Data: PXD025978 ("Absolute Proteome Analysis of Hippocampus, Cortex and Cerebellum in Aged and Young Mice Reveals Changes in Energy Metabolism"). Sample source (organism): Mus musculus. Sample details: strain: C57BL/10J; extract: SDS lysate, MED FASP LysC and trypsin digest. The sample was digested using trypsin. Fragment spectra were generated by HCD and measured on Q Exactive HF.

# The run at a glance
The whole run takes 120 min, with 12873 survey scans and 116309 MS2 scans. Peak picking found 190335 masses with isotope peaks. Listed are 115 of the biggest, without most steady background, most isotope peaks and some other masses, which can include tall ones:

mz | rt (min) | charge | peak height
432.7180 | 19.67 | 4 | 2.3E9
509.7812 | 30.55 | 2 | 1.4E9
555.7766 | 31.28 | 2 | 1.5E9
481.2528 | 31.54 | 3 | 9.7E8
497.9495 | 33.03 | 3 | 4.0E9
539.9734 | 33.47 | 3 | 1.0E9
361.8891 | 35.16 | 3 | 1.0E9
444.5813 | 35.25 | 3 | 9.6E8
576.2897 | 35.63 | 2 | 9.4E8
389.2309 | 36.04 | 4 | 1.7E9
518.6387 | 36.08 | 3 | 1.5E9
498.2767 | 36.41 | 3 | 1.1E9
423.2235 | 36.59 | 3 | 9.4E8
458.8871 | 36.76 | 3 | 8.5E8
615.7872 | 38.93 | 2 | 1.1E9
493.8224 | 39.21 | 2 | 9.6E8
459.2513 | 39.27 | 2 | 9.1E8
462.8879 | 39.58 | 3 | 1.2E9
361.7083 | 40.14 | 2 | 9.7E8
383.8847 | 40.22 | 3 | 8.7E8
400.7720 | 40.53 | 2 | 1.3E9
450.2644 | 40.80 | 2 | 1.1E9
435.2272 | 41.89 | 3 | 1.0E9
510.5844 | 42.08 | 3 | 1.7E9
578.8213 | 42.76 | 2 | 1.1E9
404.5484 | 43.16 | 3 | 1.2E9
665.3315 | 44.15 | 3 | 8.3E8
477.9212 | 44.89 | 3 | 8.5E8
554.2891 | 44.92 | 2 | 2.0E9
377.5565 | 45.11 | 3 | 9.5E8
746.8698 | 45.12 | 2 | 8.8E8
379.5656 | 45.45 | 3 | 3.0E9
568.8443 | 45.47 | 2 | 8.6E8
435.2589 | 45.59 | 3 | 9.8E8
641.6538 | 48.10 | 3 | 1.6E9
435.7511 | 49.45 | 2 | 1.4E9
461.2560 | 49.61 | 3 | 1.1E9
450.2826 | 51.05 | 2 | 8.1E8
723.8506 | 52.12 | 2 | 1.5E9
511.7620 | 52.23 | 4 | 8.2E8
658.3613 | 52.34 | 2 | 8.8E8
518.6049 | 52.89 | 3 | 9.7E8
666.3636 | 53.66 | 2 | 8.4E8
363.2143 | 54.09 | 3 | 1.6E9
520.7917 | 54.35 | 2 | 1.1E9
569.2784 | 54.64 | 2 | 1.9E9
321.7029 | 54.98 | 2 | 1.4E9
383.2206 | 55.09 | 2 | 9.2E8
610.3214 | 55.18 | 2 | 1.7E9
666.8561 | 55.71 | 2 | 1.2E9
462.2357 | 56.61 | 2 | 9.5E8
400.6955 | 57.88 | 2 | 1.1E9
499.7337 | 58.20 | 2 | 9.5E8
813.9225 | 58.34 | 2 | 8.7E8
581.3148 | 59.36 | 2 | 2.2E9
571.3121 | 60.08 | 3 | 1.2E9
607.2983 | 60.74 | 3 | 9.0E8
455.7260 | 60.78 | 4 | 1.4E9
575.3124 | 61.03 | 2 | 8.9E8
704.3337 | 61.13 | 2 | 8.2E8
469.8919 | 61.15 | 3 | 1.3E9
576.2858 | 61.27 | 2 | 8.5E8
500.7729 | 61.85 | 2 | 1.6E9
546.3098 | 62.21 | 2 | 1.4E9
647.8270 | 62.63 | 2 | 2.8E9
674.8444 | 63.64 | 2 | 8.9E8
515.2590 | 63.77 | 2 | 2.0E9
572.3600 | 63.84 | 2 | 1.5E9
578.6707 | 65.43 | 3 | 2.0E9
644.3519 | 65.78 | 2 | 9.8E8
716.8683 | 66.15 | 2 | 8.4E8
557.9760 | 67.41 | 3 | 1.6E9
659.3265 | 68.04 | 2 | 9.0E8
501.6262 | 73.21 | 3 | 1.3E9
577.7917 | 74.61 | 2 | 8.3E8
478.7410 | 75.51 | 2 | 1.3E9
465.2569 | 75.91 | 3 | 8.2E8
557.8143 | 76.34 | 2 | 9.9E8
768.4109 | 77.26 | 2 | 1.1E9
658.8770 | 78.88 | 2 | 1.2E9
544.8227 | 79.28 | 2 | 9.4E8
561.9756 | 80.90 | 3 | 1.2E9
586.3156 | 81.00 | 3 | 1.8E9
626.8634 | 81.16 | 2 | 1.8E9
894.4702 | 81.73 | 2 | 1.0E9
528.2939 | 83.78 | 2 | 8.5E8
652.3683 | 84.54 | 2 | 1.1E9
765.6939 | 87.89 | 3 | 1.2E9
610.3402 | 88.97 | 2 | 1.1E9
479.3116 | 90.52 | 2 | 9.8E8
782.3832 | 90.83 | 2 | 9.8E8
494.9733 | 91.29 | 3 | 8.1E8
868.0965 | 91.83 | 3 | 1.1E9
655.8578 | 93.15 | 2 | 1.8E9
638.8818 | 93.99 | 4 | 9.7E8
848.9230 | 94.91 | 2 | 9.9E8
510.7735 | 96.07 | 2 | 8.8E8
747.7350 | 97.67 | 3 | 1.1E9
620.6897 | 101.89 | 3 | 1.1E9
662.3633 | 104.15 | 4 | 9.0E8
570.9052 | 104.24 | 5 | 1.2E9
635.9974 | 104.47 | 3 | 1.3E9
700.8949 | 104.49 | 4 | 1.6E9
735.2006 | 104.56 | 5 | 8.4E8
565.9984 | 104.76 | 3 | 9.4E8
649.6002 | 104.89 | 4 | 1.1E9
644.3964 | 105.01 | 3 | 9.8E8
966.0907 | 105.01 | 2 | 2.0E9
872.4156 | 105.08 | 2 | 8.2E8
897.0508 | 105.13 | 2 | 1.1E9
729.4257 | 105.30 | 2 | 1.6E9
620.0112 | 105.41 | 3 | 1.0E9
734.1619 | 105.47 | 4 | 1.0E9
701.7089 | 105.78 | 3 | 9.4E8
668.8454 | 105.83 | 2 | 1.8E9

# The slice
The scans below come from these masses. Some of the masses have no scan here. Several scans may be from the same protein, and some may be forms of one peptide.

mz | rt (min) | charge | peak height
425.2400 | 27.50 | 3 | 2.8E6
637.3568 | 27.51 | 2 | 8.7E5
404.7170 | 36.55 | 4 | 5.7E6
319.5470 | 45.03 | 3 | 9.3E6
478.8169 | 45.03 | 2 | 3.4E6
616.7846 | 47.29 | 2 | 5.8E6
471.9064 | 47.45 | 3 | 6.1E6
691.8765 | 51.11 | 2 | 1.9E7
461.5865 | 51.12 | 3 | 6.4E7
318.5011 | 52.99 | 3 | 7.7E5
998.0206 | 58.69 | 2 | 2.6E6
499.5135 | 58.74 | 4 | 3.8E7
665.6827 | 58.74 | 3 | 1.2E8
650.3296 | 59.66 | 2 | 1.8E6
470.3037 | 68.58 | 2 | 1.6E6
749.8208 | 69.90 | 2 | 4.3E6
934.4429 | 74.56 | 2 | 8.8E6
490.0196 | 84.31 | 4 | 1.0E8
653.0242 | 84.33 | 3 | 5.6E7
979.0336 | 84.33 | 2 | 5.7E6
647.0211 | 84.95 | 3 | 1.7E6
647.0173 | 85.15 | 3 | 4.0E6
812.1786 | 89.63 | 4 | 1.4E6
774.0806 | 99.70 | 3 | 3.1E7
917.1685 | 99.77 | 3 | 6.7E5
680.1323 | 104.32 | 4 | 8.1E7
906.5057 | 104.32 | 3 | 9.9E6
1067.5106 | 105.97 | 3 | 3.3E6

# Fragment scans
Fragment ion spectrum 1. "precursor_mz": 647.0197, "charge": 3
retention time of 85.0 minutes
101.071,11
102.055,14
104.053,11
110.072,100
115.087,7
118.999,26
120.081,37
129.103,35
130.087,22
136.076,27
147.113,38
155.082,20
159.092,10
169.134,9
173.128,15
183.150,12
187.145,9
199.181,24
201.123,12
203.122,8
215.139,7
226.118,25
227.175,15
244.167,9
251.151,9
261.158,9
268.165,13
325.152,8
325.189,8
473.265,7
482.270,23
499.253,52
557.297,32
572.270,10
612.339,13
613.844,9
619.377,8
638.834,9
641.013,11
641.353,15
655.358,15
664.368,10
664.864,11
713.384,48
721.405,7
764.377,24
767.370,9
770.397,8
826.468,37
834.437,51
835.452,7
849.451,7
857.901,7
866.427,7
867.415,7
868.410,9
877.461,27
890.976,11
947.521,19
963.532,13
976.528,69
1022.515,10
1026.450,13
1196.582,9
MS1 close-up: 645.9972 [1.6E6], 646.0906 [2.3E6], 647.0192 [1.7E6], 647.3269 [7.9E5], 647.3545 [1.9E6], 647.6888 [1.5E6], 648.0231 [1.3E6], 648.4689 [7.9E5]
Candidates, best first:
#1 FPRYAEIVHLTLPD[Dehydrated]GTK (about even, 55%)
#2 FPRYAEIVHLTLPDGT[Dehydrated]K (less likely, 30%)
The site of the modification is ambiguous.
Fragment matches (first sequence): E immonium at 102.055; H immonium at 110.072; F immonium at 120.081; y(1)-H2O at 129.103; y(1)-NH3 at 130.087; Y immonium at 136.076; y(1) at 147.113; int LT-CO at 187.145; int LT at 215.139; int HL at 251.151; y(9)-H2O++ at 473.265; y(9)++ at 482.270; y(5) at 499.253; b(9)++ at 557.297; y(6) at 612.339; b(10)++ at 613.844; precursor-H2O+++ at 641.013; precursor-NH3+++ at 641.353; b(11)-H2O++ at 655.358; b(11)++ at 664.368; b(11)++ isotope at 664.864; y(7) at 713.384; b(6) at 764.377; y(8) at 826.468; b(7) at 877.461; y(9) at 963.532; b(8) at 976.528

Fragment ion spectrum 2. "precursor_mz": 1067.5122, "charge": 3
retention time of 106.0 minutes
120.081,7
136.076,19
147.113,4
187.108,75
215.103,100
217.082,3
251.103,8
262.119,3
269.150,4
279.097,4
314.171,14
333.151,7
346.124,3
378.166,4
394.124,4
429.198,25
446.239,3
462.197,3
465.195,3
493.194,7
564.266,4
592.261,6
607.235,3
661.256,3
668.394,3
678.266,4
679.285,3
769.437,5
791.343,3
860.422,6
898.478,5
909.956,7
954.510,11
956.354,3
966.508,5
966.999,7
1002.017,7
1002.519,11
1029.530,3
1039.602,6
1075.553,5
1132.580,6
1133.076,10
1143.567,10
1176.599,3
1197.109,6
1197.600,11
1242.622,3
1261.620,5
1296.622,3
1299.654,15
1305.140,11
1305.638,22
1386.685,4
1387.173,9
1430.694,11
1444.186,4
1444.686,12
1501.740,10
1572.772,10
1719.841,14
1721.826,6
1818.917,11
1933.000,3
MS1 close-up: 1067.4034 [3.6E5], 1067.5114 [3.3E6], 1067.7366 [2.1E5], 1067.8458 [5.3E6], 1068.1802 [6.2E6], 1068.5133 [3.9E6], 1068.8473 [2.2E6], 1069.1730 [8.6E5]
Candidates, best first:
#1 DVVDYSEENFAIVFAAMGVNMETARFFK (almost certain, 99%)
Fragment matches: F immonium at 120.081; Y immonium at 136.076; y(1) at 147.113; a(2) at 187.108; b(2) at 215.103; int SE at 217.082; int YS at 251.103; int NF at 262.119; int DY at 279.097; b(3) at 314.171; int SEE at 346.124; int VDY at 378.166; b(4) at 429.198; int NFAI at 446.239; int ENFA at 462.197; a(5) at 564.266; b(5) at 592.261; y(5) at 668.394; b(6) at 679.285; y(6) at 769.437; y(15)++ at 860.422; y(7) at 898.478; y(16)++ at 909.956; y(17)++ at 966.508; y(18)++ at 1002.017; y(18)++ isotope at 1002.519; y(8) at 1029.530; y(19)++ at 1075.553; y(20)++ at 1132.580; y(20)++ isotope at 1133.076; y(9) at 1143.567; y(21)++ at 1197.109; y(21)++ isotope at 1197.600; y(10) at 1242.622; y(22)++ at 1261.620; y(23)-NH3++ at 1296.622; y(11) at 1299.654; y(23)++ at 1305.140; y(23)++ isotope at 1305.638; y(24)++ at 1386.685; y(12) at 1430.694; y(25)++ at 1444.186; y(25)++ isotope at 1444.686; y(13) at 1501.740; y(14) at 1572.772; y(15) at 1719.841; y(16) at 1818.917

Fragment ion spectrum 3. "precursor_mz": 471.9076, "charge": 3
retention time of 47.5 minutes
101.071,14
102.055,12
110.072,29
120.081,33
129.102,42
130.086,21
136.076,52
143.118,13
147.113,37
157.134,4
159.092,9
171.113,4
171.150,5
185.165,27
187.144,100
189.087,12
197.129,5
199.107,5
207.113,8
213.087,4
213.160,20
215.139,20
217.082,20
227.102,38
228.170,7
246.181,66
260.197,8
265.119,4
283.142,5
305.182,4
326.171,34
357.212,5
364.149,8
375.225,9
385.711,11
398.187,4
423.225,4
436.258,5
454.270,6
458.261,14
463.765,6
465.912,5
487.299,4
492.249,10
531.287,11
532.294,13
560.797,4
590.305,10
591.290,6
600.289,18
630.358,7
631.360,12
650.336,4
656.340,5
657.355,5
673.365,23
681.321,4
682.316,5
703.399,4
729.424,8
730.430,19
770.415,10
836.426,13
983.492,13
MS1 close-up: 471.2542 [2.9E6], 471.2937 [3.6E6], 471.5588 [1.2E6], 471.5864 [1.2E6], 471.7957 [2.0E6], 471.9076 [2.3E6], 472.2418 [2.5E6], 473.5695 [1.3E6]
Candidates, best first:
#1 TLSEFYPRDSAK (almost certain, 99%)
Fragment matches: E immonium at 102.055; F immonium at 120.081; y(1)-H2O at 129.102; y(1)-NH3 at 130.086; Y immonium at 136.076; y(1) at 147.113; a(2) at 187.144; b(2)-H2O at 197.129; b(2) at 215.139; y(3) at 305.182; int SEF at 364.149; y(8)++ at 492.249; y(10)++ at 600.289; y(6)-NH3 at 656.340; y(6) at 673.365; y(7) at 836.426; y(8) at 983.492

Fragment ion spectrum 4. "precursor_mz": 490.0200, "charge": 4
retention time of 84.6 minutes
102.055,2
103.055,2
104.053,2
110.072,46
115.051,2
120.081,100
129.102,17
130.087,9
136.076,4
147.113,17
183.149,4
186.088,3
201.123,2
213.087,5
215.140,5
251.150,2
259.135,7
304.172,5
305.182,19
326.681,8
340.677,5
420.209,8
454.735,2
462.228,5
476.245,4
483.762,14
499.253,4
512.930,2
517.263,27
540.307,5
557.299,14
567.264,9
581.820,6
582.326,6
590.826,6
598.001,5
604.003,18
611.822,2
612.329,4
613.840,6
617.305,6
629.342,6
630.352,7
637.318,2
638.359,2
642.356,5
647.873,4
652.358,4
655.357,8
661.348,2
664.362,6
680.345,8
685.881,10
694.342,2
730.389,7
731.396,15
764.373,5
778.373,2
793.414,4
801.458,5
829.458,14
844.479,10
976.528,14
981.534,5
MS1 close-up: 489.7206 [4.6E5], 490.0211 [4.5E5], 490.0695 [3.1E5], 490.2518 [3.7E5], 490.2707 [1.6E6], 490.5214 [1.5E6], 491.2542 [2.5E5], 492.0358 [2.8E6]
Candidates, best first:
#1 FPRYAEIVHLTLPDGTK (almost certain, 99%)
Fragment matches: E immonium at 102.055; H immonium at 110.072; F immonium at 120.081; y(1)-H2O at 129.102; y(1)-NH3 at 130.087; Y immonium at 136.076; y(1) at 147.113; int PD at 213.087; int LT at 215.140; int HL at 251.150; y(5)++ at 259.135; y(3) at 305.182; y(4) at 420.209; y(5)-H2O at 499.253; y(5) at 517.263; b(9)++ at 557.299; y(16)+++ at 604.003; y(6)-H2O at 612.329; b(10)++ at 613.840; int PRYAE at 617.305; y(6) at 630.352; b(11)-H2O++ at 655.357; b(11)++ at 664.362; int PRYAEI at 730.389; y(7) at 731.396; b(6) at 764.373; y(8) at 844.479; b(8) at 976.528; y(9) at 981.534

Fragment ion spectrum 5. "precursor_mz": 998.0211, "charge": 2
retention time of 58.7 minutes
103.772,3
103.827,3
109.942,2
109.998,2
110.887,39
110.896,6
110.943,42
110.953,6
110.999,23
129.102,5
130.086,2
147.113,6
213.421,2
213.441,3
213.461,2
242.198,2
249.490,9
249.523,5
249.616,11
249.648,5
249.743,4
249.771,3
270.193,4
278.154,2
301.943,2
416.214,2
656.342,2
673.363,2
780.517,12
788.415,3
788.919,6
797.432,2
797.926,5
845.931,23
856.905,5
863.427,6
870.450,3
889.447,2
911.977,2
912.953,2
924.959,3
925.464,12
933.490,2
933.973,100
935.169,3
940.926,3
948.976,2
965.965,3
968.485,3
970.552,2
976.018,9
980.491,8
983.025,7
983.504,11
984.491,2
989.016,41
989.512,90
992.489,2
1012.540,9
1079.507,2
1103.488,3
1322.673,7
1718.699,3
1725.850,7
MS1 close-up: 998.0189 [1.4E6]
Relative to scan 3, the neutral mass is about 581.33 Da heavier. Shared peaks include that scan's y(1), y(6) and y(8).
Candidates, best first:
#1 RIPQSTLSEFYPRDSAK (highly likely, 90%)
Fragment matches: y(1)-H2O at 129.102; y(1)-NH3 at 130.086; y(1) at 147.113; a(2) at 242.198; b(2) at 270.193; y(6)-NH3 at 656.342; y(6) at 673.363; b(13)++ at 788.415; b(13)++ isotope at 788.919; b(14)++ at 845.931; y(15)++ at 863.427; b(15)++ at 889.447; b(16)++ at 924.959; y(8) at 983.504; precursor-H2O++ at 989.016; precursor-NH3++ at 989.512; b(9) at 1012.540; b(11) at 1322.673; y(15) at 1725.850

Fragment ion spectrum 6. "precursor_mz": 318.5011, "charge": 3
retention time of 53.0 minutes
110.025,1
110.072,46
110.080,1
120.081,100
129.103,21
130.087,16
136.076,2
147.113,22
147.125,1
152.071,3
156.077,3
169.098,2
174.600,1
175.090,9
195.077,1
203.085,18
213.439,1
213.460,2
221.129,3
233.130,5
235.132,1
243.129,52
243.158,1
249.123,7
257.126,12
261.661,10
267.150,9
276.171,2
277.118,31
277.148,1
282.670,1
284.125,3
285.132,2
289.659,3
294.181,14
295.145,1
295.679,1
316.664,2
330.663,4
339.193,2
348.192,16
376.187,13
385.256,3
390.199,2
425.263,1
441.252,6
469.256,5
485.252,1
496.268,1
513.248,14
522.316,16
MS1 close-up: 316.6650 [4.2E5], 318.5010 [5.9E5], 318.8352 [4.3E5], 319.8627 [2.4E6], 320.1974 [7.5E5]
Candidates, best first: unidentified

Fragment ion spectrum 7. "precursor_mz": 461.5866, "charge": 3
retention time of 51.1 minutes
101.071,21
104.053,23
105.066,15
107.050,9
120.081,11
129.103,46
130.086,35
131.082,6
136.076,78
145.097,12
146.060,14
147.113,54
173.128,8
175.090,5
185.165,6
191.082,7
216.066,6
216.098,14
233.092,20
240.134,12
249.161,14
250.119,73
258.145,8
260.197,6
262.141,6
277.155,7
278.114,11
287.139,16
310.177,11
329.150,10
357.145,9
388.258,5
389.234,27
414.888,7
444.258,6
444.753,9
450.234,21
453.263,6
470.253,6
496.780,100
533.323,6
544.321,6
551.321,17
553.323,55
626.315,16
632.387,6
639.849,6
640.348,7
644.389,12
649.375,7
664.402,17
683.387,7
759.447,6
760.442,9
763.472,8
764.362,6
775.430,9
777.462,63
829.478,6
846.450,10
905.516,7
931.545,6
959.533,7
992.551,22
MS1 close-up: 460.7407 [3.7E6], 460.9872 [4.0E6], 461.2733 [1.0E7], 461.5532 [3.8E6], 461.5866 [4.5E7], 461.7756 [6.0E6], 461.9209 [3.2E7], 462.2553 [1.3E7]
Candidates, best first:
#1 NYLSQPRLTYK (almost certain, 99%)
Fragment matches: Q immonium at 101.071; y(1)-H2O at 129.103; y(1)-NH3 at 130.086; Y immonium at 136.076; y(1) at 147.113; int SQ at 216.098; int YL-CO at 249.161; a(2) at 250.119; int YL at 277.155; b(2) at 278.114; y(2) at 310.177; y(6)++ at 389.234; y(7)-H2O++ at 444.258; y(7)-NH3++ at 444.753; y(7)++ at 453.263; y(8)++ at 496.780; y(9)-H2O++ at 544.321; y(9)++ at 553.323; y(6)-H2O at 759.447; y(6)-NH3 at 760.442; y(6) at 777.462; y(7) at 905.516; y(8) at 992.551

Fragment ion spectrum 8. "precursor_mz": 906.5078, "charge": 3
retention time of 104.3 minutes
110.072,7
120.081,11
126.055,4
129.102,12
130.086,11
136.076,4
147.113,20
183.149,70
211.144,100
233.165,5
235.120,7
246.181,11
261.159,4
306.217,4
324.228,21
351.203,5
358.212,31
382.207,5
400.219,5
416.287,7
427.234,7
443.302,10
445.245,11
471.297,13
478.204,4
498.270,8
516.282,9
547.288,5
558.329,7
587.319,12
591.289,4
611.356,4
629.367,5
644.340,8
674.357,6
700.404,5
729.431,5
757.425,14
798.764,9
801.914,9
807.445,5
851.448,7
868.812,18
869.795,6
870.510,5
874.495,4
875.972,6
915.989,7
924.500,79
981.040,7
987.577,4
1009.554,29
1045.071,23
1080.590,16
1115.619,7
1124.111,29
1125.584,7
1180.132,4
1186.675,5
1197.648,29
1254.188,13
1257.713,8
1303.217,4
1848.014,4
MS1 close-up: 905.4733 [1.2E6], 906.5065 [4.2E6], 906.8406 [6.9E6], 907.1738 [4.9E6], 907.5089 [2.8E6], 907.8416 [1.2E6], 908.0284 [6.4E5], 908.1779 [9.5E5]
Candidates, best first:
#1 IPIFSAAGLPHNEIAAQICRQAGLVK (almost certain, 99%)
Fragment matches: H immonium at 110.072; F immonium at 120.081; y(1)-H2O at 129.102; y(1)-NH3 at 130.086; y(1) at 147.113; a(2) at 183.149; b(2) at 211.144; int IF-CO at 233.165; int PH at 235.120; y(2) at 246.181; int IF at 261.159; b(3)-H2O at 306.217; b(3) at 324.228; int PIF at 358.212; y(4) at 416.287; a(4) at 443.302; int PIFS at 445.245; b(4) at 471.297; int PHNE at 478.204; int PIFSA at 516.282; b(5) at 558.329; int PIFSAA at 587.319; int PHNEI at 591.289; b(6)-H2O at 611.356; b(6) at 629.367; b(13)++ at 674.357; b(7) at 700.404; a(8) at 729.431; b(8) at 757.425; y(23)+++ at 798.764; y(15)++ at 807.445; y(25)+++ at 868.812; b(9) at 870.510; y(8) at 874.495; y(16)++ at 875.972; y(17)-NH3++ at 915.989; y(17)++ at 924.500; y(18)++ at 981.040; y(9) at 987.577; y(19)++ at 1009.554; y(20)++ at 1045.071; y(21)++ at 1080.590; y(22)++ at 1124.111; b(23)++ at 1180.132; y(11) at 1186.675; y(23)++ at 1197.648; y(24)++ at 1254.188; y(12) at 1257.713

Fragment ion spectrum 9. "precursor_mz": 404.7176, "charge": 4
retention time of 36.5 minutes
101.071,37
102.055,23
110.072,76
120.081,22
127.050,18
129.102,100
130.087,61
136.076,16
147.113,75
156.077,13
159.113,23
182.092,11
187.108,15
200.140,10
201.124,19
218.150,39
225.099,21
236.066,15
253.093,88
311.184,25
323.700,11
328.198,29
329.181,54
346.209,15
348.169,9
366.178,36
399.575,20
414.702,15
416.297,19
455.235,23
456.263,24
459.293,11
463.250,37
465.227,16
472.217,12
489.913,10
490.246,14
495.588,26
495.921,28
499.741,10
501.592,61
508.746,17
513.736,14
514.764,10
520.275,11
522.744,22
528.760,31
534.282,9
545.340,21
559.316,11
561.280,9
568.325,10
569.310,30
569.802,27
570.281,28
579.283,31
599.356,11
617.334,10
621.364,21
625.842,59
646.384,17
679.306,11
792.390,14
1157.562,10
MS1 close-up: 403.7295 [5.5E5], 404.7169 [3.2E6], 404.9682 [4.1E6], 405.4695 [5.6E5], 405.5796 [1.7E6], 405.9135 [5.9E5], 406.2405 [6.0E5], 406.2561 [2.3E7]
Candidates, best first:
#1 IDHIYREETLQAK (almost certain, 99%)
Fragment matches: Q immonium at 101.071; E immonium at 102.055; H immonium at 110.072; y(1)-H2O at 129.102; y(1)-NH3 at 130.087; Y immonium at 136.076; y(1) at 147.113; y(2)-H2O at 200.140; a(2) at 201.124; y(2) at 218.150; int DH-CO at 225.099; int DH at 253.093; y(3)-H2O at 328.198; y(3)-NH3 at 329.181; y(3) at 346.209; b(3)-H2O at 348.169; b(3) at 366.178; b(7)-H2O++ at 455.235; y(4) at 459.293; y(11)+++ at 463.250; y(12)+++ at 501.592; b(8)++ at 528.760; b(9)-H2O++ at 570.281; b(9)++ at 579.283; y(10)-NH3++ at 617.334; y(10)++ at 625.842; b(9) at 1157.562

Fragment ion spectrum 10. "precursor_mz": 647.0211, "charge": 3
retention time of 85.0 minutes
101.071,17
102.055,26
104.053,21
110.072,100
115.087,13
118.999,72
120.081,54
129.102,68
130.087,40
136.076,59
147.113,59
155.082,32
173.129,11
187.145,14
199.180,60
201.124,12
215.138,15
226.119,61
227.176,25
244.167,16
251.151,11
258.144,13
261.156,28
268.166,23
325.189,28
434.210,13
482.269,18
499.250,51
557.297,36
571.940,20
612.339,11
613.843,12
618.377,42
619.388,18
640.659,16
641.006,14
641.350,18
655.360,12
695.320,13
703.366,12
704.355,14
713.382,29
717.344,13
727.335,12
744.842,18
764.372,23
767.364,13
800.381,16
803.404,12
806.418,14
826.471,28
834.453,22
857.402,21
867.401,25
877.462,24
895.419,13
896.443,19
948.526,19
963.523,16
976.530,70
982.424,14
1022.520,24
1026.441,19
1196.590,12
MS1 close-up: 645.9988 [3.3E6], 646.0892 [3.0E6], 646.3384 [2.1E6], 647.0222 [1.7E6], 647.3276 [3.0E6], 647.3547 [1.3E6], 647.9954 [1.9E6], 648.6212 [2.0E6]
Against scan 4, this peptide measures about 18.01 Da lighter. The peaks in common include that scan's b(6), b(8), b(9)++, b(10)++ and y(1). Shifted by that mass: scan 4's y(5) to 499.250, y(6) to 612.339, y(7) to 713.382, y(8) to 826.471, y(9) to 963.523.
Candidates, best first:
#1 FPRYAEIVHLTLPD[Dehydrated]GTK (about even, 55%)
#2 FPRYAEIVHLTLPDGT[Dehydrated]K (less likely, 30%)
The site of the modification is ambiguous.
Fragment matches (first sequence): E immonium at 102.055; H immonium at 110.072; F immonium at 120.081; y(1)-H2O at 129.102; y(1)-NH3 at 130.087; Y immonium at 136.076; y(1) at 147.113; int LT-CO at 187.145; int LT at 215.138; int HL at 251.151; y(9)++ at 482.269; y(5) at 499.250; b(9)++ at 557.297; y(6) at 612.339; b(10)++ at 613.843; precursor-H2O+++ at 641.006; precursor-NH3+++ at 641.350; b(11)-H2O++ at 655.360; y(7) at 713.382; b(6) at 764.372; y(8) at 826.471; b(7) at 877.462; y(9) at 963.523; b(8) at 976.530

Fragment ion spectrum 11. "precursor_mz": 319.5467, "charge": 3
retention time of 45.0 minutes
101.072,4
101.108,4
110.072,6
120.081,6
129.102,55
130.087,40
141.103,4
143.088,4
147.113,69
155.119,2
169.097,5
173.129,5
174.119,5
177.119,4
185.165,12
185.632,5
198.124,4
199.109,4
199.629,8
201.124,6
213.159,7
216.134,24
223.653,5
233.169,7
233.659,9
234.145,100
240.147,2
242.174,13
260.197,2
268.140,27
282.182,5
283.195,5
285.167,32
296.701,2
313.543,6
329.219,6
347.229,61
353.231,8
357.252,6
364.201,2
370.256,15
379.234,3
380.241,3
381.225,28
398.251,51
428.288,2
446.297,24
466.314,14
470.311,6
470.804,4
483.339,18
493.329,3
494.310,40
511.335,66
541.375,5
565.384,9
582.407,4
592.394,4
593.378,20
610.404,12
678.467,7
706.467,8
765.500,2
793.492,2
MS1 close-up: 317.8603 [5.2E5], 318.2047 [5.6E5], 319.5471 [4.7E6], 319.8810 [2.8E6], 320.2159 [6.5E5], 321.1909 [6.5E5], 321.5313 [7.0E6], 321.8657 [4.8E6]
Candidates, best first:
#1 QRLLVLSK (almost certain, 99%)
Fragment matches: a(1) at 101.072; K immonium at 101.108; y(1)-H2O at 129.102; y(1)-NH3 at 130.087; b(2)++ at 143.088; y(1) at 147.113; int LS-CO at 173.129; y(3)++ at 174.119; int LV-CO at 185.165; b(3)++ at 199.629; int LS at 201.124; int LV at 213.159; y(2)-H2O at 216.134; y(4)++ at 223.653; y(2) at 234.145; b(2)-NH3 at 268.140; b(2) at 285.167; b(5)-H2O++ at 296.701; precursor-H2O+++ at 313.543; y(3)-H2O at 329.219; y(3) at 347.229; a(3) at 370.256; b(3)-H2O at 380.241; b(3)-NH3 at 381.225; b(3) at 398.251; y(4)-H2O at 428.288; y(4) at 446.297; a(4) at 483.339; b(4)-H2O at 493.329; b(4)-NH3 at 494.310; b(4) at 511.335; y(5)-H2O at 541.375; a(5) at 582.407; b(5)-H2O at 592.394; b(5)-NH3 at 593.378; b(5) at 610.404; b(6)-NH3 at 706.467; b(7)-NH3 at 793.492

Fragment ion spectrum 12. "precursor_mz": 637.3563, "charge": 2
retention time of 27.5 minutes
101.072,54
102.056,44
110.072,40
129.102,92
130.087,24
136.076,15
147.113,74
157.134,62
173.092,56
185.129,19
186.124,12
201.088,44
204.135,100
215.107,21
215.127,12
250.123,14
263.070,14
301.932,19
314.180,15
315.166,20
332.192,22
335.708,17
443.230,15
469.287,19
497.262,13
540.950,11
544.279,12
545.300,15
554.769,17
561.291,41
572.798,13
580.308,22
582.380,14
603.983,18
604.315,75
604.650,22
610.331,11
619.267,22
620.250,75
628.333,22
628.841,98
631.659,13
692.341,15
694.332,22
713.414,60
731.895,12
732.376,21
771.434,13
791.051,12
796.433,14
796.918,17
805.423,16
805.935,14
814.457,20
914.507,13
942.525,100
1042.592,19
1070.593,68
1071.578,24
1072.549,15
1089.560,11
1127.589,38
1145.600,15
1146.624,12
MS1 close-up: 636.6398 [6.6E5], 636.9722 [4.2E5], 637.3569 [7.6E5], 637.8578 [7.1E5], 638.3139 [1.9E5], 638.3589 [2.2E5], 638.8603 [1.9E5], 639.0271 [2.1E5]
Candidates, best first:
#1 AIQRIMTQQGK (almost certain, 99%)
Fragment matches: Q immonium at 101.072; y(1)-H2O at 129.102; y(1)-NH3 at 130.087; y(1) at 147.113; a(2) at 157.134; b(2) at 185.129; y(2)-H2O at 186.124; y(2) at 204.135; y(3)-H2O at 314.180; y(3)-NH3 at 315.166; y(3) at 332.192; y(4)-NH3 at 443.230; b(4) at 469.287; y(5)-NH3 at 544.279; y(9)++ at 545.300; y(5) at 561.291; b(5) at 582.380; precursor-NH3++ at 628.841; y(6) at 692.341; b(6) at 713.414; y(7) at 805.423; b(7) at 814.457; b(8) at 942.525; b(9) at 1070.593; y(9)-H2O at 1071.578; y(9)-NH3 at 1072.549; b(10) at 1127.589

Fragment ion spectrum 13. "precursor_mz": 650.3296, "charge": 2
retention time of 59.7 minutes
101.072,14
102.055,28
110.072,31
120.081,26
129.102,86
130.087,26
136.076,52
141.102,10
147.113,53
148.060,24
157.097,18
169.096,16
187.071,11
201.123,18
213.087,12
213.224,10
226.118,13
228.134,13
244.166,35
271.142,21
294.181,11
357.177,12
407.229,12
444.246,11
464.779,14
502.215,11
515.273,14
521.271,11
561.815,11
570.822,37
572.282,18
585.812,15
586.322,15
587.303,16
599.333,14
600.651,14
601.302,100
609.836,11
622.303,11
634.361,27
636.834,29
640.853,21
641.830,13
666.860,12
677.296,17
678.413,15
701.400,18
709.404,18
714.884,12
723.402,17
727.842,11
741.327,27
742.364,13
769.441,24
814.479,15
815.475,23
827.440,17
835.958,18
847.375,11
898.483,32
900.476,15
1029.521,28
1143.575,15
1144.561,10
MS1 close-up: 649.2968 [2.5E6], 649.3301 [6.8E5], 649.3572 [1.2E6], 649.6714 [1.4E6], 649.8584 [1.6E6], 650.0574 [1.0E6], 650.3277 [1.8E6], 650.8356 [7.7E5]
Compared with scan 2, this peptide measures about 1900.87 Da lighter. Shared peaks include scan 2's y(1), y(6), y(7), y(8) and y(9).
Candidates, best first:
#1 GVNMETARFFK (almost certain, 99%)
Fragment matches: E immonium at 102.055; F immonium at 120.081; a(2) at 129.102; y(1)-NH3 at 130.087; y(1) at 147.113; b(2) at 157.097; b(3) at 271.142; y(2) at 294.181; y(9)++ at 572.282; y(6) at 769.441; y(7) at 898.483; y(8) at 1029.521; y(9) at 1143.575

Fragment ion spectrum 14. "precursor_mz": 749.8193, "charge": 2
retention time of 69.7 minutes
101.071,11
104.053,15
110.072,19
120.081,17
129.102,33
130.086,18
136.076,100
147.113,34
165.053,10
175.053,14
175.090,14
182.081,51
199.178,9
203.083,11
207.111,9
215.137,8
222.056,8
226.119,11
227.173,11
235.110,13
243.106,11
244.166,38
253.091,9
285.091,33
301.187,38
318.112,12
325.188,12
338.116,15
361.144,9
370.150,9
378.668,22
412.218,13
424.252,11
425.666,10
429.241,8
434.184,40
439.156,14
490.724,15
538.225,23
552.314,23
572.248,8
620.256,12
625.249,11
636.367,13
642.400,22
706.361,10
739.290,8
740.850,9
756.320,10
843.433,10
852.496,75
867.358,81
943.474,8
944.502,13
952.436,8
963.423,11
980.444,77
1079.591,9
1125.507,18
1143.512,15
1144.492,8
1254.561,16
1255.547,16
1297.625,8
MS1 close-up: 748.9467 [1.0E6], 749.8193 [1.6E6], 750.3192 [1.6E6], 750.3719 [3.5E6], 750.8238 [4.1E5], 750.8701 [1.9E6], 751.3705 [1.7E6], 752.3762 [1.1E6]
Candidates, best first:
#1 DHADVSNQLYACY (almost certain, 99%)
Fragment matches: Q immonium at 101.071; H immonium at 110.072; Y immonium at 136.076; int AC at 175.053; y(1) at 182.081; int NQ at 243.106; b(2) at 253.091; y(2) at 285.091; y(3)-H2O at 338.116; b(7)-H2O++ at 361.144; b(7)++ at 370.150; b(8)-NH3++ at 425.666; b(8)++ at 434.184; b(4) at 439.156; b(9)++ at 490.724; b(5) at 538.225; b(10)++ at 572.248; b(6) at 625.249; b(7) at 739.290; b(8) at 867.358; b(9)-NH3 at 963.423; b(9) at 980.444; b(10)-H2O at 1125.507; b(10) at 1143.512

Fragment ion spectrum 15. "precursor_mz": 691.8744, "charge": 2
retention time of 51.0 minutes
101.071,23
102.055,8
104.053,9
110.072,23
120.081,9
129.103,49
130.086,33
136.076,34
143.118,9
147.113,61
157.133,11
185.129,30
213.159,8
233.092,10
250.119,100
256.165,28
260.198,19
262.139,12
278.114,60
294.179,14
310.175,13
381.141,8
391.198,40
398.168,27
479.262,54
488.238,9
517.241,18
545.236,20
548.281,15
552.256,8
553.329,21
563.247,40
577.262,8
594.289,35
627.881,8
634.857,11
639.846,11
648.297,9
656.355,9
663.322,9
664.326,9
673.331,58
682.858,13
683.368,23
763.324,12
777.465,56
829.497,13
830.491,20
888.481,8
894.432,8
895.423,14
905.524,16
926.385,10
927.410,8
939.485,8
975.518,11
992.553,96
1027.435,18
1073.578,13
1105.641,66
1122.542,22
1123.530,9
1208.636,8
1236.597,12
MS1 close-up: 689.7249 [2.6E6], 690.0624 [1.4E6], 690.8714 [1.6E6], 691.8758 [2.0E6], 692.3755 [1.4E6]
The same neutral mass as scan 7, at another charge and at about the same time. Recurring here: scan 7's b(2), y(1), y(2), y(6), y(7), y(8) and y(9)++.
Candidates, best first:
#1 NYLSQPRLTYK (almost certain, 99%)
Fragment matches: Q immonium at 101.071; y(1)-H2O at 129.103; y(1)-NH3 at 130.086; Y immonium at 136.076; y(1) at 147.113; a(2) at 250.119; b(2) at 278.114; y(2) at 310.175; b(3) at 391.198; y(9)++ at 553.329; y(10)++ at 634.857; precursor-NH3++ at 683.368; y(6) at 777.465; y(7) at 905.524; y(8)-NH3 at 975.518; y(8) at 992.553; b(9) at 1073.578; y(9) at 1105.641

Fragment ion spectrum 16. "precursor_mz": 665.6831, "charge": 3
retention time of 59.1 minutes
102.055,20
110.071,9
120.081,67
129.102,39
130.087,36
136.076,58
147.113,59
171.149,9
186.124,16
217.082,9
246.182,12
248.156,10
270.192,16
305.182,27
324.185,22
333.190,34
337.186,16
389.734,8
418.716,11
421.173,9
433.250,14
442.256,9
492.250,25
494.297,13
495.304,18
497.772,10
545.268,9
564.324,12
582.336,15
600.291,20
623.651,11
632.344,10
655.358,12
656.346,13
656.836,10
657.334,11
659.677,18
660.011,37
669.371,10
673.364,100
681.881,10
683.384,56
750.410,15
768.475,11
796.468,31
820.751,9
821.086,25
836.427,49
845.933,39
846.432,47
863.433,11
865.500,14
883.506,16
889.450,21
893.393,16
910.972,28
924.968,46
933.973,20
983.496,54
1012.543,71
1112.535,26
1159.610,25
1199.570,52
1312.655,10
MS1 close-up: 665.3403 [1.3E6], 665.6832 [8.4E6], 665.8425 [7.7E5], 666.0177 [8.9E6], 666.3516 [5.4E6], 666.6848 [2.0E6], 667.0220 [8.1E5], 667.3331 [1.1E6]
Same neutral mass as scan 5, in a different charge state and at about the same time. Shared peaks include scan 5's b(9), b(14)++, b(15)++, b(16)++, y(1), y(6), y(8) and y(15)++.
Candidates, best first:
#1 RIPQSTLSEFYPRDSAK (almost certain, 99%)
Fragment matches: E immonium at 102.055; F immonium at 120.081; y(1)-H2O at 129.102; y(1)-NH3 at 130.087; Y immonium at 136.076; y(1) at 147.113; int SE at 217.082; b(4)++ at 248.156; b(2) at 270.192; y(3) at 305.182; b(6)-H2O++ at 333.190; y(6)++ at 337.186; b(7)-H2O++ at 389.734; y(7)++ at 418.716; b(8)-H2O++ at 433.250; b(8)++ at 442.256; y(8)++ at 492.250; b(4) at 495.304; b(9)-H2O++ at 497.772; b(5)-H2O at 564.324; b(5) at 582.336; y(10)++ at 600.291; y(6)-H2O at 655.358; y(11)++ at 656.836; y(11)++ isotope at 657.334; precursor-H2O+++ at 659.677; precursor-NH3+++ at 660.011; y(6) at 673.364; b(6) at 683.384; a(7) at 768.475; b(7) at 796.468; y(7) at 836.427; b(14)++ at 845.933; b(14)++ isotope at 846.432; y(15)++ at 863.433; b(8) at 883.506; b(15)++ at 889.450; y(16)-H2O++ at 910.972; b(16)++ at 924.968; y(8) at 983.496; b(9) at 1012.543; y(9) at 1112.535; b(10) at 1159.610; y(10) at 1199.570; y(11) at 1312.655

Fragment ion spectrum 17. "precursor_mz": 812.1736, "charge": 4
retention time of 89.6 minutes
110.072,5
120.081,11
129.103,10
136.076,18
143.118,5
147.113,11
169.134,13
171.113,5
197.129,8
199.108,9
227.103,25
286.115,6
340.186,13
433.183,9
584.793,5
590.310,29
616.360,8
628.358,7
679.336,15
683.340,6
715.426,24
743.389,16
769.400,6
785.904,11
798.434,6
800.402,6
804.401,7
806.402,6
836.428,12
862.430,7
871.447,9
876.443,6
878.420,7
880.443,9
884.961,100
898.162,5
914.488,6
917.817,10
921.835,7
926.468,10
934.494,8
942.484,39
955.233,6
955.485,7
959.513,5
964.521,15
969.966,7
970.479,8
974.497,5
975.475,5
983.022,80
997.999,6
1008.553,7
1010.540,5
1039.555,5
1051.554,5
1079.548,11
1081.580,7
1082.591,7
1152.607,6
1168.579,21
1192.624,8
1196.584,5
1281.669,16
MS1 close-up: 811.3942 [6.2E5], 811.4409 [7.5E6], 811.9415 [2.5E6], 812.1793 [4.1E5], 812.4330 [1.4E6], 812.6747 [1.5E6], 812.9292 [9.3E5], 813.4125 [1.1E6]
Candidates, best first:
#1 AMRGIVN[Deamidated]GAAPELPVPTGGPMAGAREQALAVSR (highly likely, 90%)
Fragment matches: int GI-CO at 143.118; int PV-CO at 169.134; int GI at 171.113; int PV at 197.129; int PT at 199.108; int PE at 227.103; int PEL at 340.186; b(12)++ at 584.793; y(18)+++ at 590.310; b(6) at 628.358; b(7) at 743.389; y(16)++ at 785.904; b(8) at 800.402; y(17)++ at 836.428; b(9) at 871.447; y(18)-NH3++ at 876.443; y(18)++ at 884.961; a(10) at 914.488; y(19)++ at 934.494; b(10) at 942.484; y(20)-NH3++ at 974.497; y(20)++ at 983.022; y(23)++ at 1152.607; b(12) at 1168.579; b(13) at 1281.669

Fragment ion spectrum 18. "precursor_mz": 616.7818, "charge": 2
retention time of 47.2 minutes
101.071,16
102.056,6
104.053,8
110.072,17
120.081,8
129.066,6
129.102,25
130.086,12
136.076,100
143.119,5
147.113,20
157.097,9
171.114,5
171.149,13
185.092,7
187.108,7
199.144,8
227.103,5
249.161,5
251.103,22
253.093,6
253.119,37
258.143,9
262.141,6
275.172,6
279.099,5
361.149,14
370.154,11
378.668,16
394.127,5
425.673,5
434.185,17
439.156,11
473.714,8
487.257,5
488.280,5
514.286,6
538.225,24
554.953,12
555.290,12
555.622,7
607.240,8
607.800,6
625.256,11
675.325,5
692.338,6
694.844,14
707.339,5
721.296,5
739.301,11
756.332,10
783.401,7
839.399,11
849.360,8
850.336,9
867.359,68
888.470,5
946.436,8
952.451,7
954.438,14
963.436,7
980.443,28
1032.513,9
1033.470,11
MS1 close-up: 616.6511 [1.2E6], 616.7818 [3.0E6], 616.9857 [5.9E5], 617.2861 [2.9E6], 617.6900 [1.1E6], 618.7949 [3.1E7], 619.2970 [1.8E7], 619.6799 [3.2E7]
Against scan 14, this peptide measures about 266.08 Da lighter. The peaks in common include that scan's b(4), b(5), b(6), b(7), b(7)++, b(8), b(8)++ and b(9).
Candidates, best first:
#1 DHADVSNQLYA (almost certain, 99%)
Fragment matches: Q immonium at 101.071; H immonium at 110.072; Y immonium at 136.076; int VS at 187.108; b(2) at 253.093; y(2) at 253.119; b(7)-H2O++ at 361.149; b(7)++ at 370.154; b(8)-NH3++ at 425.673; b(8)++ at 434.185; b(4) at 439.156; b(5) at 538.225; b(6) at 625.256; b(7)-H2O at 721.296; b(7) at 739.301; b(8)-NH3 at 850.336; b(8) at 867.359; a(9) at 952.451; y(9)-NH3 at 963.436; b(9) at 980.443

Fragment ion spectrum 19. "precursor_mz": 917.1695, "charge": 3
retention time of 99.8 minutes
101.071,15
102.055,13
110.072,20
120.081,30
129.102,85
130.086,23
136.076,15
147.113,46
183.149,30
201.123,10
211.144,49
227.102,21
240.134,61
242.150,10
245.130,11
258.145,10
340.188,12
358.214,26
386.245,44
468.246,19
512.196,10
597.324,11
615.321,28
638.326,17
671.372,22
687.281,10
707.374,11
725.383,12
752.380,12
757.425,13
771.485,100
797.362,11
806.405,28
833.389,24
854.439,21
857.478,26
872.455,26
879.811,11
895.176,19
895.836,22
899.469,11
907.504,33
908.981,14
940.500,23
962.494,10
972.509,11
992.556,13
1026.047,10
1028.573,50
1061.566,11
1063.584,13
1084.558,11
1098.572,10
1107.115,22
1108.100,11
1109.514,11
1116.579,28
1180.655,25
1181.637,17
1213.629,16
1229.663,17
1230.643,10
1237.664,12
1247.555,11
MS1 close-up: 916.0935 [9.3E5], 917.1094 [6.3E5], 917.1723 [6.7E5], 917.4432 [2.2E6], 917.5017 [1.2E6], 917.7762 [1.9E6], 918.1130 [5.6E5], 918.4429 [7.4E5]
Candidates, best first:
#1 IPIFSAAGLPHNEIAAQIC[Dioxidation]RQAGLVK (less likely, 30%)
Fragment matches: Q immonium at 101.071; E immonium at 102.055; H immonium at 110.072; F immonium at 120.081; y(1)-H2O at 129.102; y(1)-NH3 at 130.086; y(1) at 147.113; a(2) at 183.149; b(2) at 211.144; int AGL at 242.150; int PIF at 358.214; y(7)++ at 386.245; b(8) at 757.425; y(7) at 771.485; y(17)++ at 940.500; y(23)++ at 1213.629

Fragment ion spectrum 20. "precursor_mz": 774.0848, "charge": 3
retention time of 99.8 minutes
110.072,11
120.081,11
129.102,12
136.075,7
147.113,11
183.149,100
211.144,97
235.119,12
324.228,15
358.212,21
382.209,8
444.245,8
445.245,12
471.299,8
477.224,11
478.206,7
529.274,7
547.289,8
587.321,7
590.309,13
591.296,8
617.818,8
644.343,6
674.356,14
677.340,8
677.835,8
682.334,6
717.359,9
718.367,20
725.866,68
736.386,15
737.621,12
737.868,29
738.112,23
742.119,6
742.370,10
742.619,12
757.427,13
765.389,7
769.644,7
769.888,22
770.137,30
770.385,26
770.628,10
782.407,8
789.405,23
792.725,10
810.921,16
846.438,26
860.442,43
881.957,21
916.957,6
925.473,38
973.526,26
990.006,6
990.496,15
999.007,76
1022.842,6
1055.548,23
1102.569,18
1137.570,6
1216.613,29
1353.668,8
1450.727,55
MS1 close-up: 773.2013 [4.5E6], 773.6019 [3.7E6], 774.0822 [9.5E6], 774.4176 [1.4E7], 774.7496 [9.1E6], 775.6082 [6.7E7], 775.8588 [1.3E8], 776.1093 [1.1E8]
Relative to scan 8, the neutral mass is about 397.27 Da lighter. Shared peaks include that scan's b(2), b(3), b(4), b(8) and b(13)++. Shifted by that mass, divided by the ion's charge: that scan's y(8) to 477.224 (y(4) here), y(9) to 590.309 (y(5) here), y(11) to 789.405 (y(7) here), y(12) to 860.442 (y(8) here), y(16)++ to 677.340 (y(12)++ here).
Candidates, best first:
#1 IPIFSAAGLPHNEIAAQICRQA (almost certain, 99%)
Fragment matches: H immonium at 110.072; F immonium at 120.081; a(2) at 183.149; b(2) at 211.144; int PH at 235.119; b(3) at 324.228; int PIF at 358.212; int PIFS at 445.245; b(4) at 471.299; y(4) at 477.224; int PHNE at 478.206; int PIFSAA at 587.321; y(5) at 590.309; b(13)++ at 674.356; y(12)++ at 677.340; y(13)-NH3++ at 717.359; y(6) at 718.367; y(13)++ at 725.866; y(21)+++ at 736.386; b(8) at 757.427; y(14)++ at 782.407; y(7) at 789.405; y(15)++ at 810.921; y(16)++ at 846.438; y(8) at 860.442; y(17)++ at 881.957; y(18)-NH3++ at 916.957; y(18)++ at 925.473; y(9) at 973.526; y(19)-H2O++ at 990.006; y(19)-NH3++ at 990.496; y(19)++ at 999.007; y(20)++ at 1055.548; y(10) at 1102.569; y(11) at 1216.613; y(12) at 1353.668; y(13) at 1450.727

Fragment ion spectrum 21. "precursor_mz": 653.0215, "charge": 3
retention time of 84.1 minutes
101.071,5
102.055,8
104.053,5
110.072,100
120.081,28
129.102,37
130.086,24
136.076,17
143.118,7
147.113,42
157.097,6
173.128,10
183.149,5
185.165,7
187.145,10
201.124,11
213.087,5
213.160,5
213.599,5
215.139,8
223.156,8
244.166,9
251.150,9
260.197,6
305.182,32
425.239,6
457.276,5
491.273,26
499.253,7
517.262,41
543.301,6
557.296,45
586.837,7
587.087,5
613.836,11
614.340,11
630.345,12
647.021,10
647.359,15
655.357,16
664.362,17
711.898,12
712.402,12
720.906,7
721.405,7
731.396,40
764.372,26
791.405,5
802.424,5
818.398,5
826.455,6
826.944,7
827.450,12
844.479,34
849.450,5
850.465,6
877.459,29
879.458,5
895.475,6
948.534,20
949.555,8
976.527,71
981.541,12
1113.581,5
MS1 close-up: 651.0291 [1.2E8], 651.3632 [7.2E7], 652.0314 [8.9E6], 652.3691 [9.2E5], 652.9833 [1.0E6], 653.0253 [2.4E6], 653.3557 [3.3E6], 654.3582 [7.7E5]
Same neutral mass as scan 4, in a different charge state. Shared peaks include that scan's b(11)++, y(1), y(3), y(5), y(6), y(7), y(8) and y(9).
Candidates, best first:
#1 FPRYAEIVHLTLPDGTK (almost certain, 99%)
Fragment matches: E immonium at 102.055; H immonium at 110.072; F immonium at 120.081; y(1)-H2O at 129.102; y(1)-NH3 at 130.086; Y immonium at 136.076; y(1) at 147.113; int IV-CO at 185.165; int LT-CO at 187.145; int PD at 213.087; int IV at 213.160; int LT at 215.139; int HL-CO at 223.156; int HL at 251.150; y(3) at 305.182; y(9)++ at 491.273; y(5)-H2O at 499.253; y(5) at 517.262; b(9)++ at 557.296; b(10)++ at 613.836; b(10)++ isotope at 614.340; y(6) at 630.345; precursor-H2O+++ at 647.021; precursor-H2O+++ isotope at 647.359; b(11)-H2O++ at 655.357; b(11)++ at 664.362; b(12)-H2O++ at 711.898; b(12)-H2O++ isotope at 712.402; b(12)++ at 720.906; b(12)++ isotope at 721.405; y(7) at 731.396; b(6) at 764.372; b(14)++ at 826.944; y(8)-NH3 at 827.450; y(8) at 844.479; b(7) at 877.459; a(8) at 948.534; b(8) at 976.527; y(9) at 981.541; b(9) at 1113.581

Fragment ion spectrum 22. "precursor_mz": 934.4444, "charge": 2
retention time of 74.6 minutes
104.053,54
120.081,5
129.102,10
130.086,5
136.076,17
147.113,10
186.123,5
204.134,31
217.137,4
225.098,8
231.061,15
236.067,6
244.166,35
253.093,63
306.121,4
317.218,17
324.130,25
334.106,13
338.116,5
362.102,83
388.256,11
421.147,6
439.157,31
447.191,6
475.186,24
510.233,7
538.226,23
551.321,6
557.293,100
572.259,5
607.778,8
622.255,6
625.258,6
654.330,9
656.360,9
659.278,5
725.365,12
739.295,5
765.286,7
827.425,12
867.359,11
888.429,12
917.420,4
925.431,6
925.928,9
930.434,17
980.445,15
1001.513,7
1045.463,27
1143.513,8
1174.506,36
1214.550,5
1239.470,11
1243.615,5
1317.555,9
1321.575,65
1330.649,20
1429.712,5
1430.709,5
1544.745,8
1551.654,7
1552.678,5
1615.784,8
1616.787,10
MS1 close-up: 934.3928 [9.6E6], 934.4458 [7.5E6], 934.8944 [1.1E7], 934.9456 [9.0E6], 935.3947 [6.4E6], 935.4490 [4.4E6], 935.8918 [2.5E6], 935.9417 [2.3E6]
Compared with scan 14, the neutral mass is about 369.25 Da heavier. Shared peaks include that scan's b(4), b(5), b(6), b(7), b(8), b(9), b(10) and b(10)++. Shifted by that mass: that scan's y(1) to 551.321 (y(5) here), y(2) to 654.330 (y(6) here).
Candidates, best first:
#1 DHADVSNQLYACYAIGK (highly likely, 90%)
Fragment matches: y(1)-H2O at 129.102; y(1)-NH3 at 130.086; Y immonium at 136.076; y(1) at 147.113; y(2)-H2O at 186.123; y(2) at 204.134; a(2) at 225.098; b(2) at 253.093; b(3)-H2O at 306.121; y(3) at 317.218; b(3) at 324.130; int YAC at 338.116; y(4) at 388.256; b(4)-H2O at 421.147; b(4) at 439.157; a(5) at 510.233; b(5) at 538.226; y(5) at 551.321; b(10)++ at 572.259; b(11)++ at 607.778; b(6) at 625.258; y(6) at 654.330; b(12)++ at 659.278; y(7) at 725.365; b(7) at 739.295; b(8) at 867.359; y(8) at 888.429; precursor-H2O++ at 925.431; precursor-NH3++ at 925.928; b(9) at 980.445; y(9) at 1001.513; b(10) at 1143.513; b(11) at 1214.550; y(11) at 1243.615; b(12) at 1317.555; y(12) at 1330.649; y(13) at 1429.712; y(13) isotope at 1430.709; y(14) at 1544.745; b(14) at 1551.654; y(15) at 1615.784; y(15) isotope at 1616.787

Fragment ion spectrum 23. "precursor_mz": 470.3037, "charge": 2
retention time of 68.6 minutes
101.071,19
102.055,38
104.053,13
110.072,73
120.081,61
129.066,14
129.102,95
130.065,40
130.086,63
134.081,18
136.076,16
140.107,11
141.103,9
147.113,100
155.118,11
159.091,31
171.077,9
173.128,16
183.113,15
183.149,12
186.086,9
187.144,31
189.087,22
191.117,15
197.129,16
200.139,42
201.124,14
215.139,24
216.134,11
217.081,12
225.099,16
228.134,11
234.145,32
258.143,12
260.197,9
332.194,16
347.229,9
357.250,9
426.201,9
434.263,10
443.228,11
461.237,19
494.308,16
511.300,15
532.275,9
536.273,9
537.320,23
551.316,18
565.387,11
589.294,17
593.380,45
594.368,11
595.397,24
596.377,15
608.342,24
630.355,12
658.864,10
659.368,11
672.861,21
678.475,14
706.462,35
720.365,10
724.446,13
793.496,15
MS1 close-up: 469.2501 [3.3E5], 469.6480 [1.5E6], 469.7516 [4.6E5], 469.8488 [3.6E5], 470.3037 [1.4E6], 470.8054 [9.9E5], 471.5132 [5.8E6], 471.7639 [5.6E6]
Relative to scan 11, the neutral mass is about 17.03 Da lighter. The peaks in common include that scan's y(1), y(2) and y(3). Shifted by that mass: that scan's b(4) to 494.308, b(5) to 593.380.
Candidates, best first:
#1 [Gln->pyro-Glu]-QRLLVLSK (highly likely, 95%)
Fragment matches: Q immonium at 101.071; y(1)-H2O at 129.102; y(1)-NH3 at 130.086; y(1) at 147.113; y(4)-NH3++ at 215.139; y(2)-H2O at 216.134; y(2) at 234.145; y(3) at 347.229; b(4) at 494.308; a(5) at 565.387; b(5) at 593.380; b(6) at 706.462; b(7) at 793.496

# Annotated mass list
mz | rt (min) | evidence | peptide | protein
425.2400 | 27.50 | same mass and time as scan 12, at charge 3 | AIQRIMTQQGK | Nos1
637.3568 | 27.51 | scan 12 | AIQRIMTQQGK | Nos1
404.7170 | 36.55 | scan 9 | IDHIYREETLQAK | Nos1
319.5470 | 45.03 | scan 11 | QRLLVLSK | Nos1
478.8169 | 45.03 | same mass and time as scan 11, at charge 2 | QRLLVLSK | Nos1
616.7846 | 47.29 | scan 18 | DHADVSNQLYA | Atp6v1b2
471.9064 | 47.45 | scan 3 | TLSEFYPRDSAK | Atp6v1b2
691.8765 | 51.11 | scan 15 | NYLSQPRLTYK | Atp6v1b2
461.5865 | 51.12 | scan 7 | NYLSQPRLTYK | Atp6v1b2
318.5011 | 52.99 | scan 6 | unknown | -
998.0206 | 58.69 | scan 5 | RIPQSTLSEFYPRDSAK | Atp6v1b2
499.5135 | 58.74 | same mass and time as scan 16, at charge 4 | RIPQSTLSEFYPRDSAK | Atp6v1b2
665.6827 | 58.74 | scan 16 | RIPQSTLSEFYPRDSAK | Atp6v1b2
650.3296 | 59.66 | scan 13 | GVNMETARFFK | Atp6v1b2 (or a close relative)
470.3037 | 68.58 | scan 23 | [Gln->pyro-Glu]-QRLLVLSK | Nos1
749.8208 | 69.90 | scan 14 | DHADVSNQLYACY | Atp6v1b2
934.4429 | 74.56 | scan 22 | DHADVSNQLYACYAIGK | Atp6v1b2
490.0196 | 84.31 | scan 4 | FPRYAEIVHLTLPDGTK | Atp6v1b2
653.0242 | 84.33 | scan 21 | FPRYAEIVHLTLPDGTK | Atp6v1b2
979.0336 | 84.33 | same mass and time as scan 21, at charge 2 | FPRYAEIVHLTLPDGTK | Atp6v1b2
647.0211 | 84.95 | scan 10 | FPRYAEIVHLTLPD[Dehydrated]GTK (site uncertain) | Atp6v1b2
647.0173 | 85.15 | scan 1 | FPRYAEIVHLTLPD[Dehydrated]GTK (site uncertain) | Atp6v1b2
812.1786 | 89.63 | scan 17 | AMRGIVN[Deamidated]GAAPELPVPTGGPMAGAREQALAVSR | Atp6v1b2
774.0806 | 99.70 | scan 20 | IPIFSAAGLPHNEIAAQICRQA | Atp6v1b2 (or a close relative)
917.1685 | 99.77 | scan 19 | IPIFSAAGLPHNEIAAQIC[Dioxidation]RQAGLVK (only a guess) | Atp6v1b2 (or a close relative), if the peptide is right
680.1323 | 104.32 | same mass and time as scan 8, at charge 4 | IPIFSAAGLPHNEIAAQICRQAGLVK | Atp6v1b2 (or a close relative)
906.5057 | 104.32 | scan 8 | IPIFSAAGLPHNEIAAQICRQAGLVK | Atp6v1b2 (or a close relative)
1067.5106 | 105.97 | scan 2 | DVVDYSEENFAIVFAAMGVNMETARFFK | Atp6v1b2

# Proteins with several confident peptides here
- Scans 1, 2, 3, 4, 5, 7, 8, 10, 13, 14, 15, 16, 17, 18, 20, 21 and 22: 12 peptides of V-type proton ATPase subunit B, brain isoform (Atp6v1b2, P62814). These scans cover residues 5-48, 65-81, 189-214, 218-245, 414-430 and 494-510 of its 511 residues. 3 of the peptides could also come from a close relative. Scan 19 may belong here too.
- Scans 9, 11, 12 and 23: 3 peptides of Nitric oxide synthase 1 (Nos1, Q9Z0J4). These scans cover residues 1123-1130, 1288-1300 and 1361-1371 of its 1429 residues.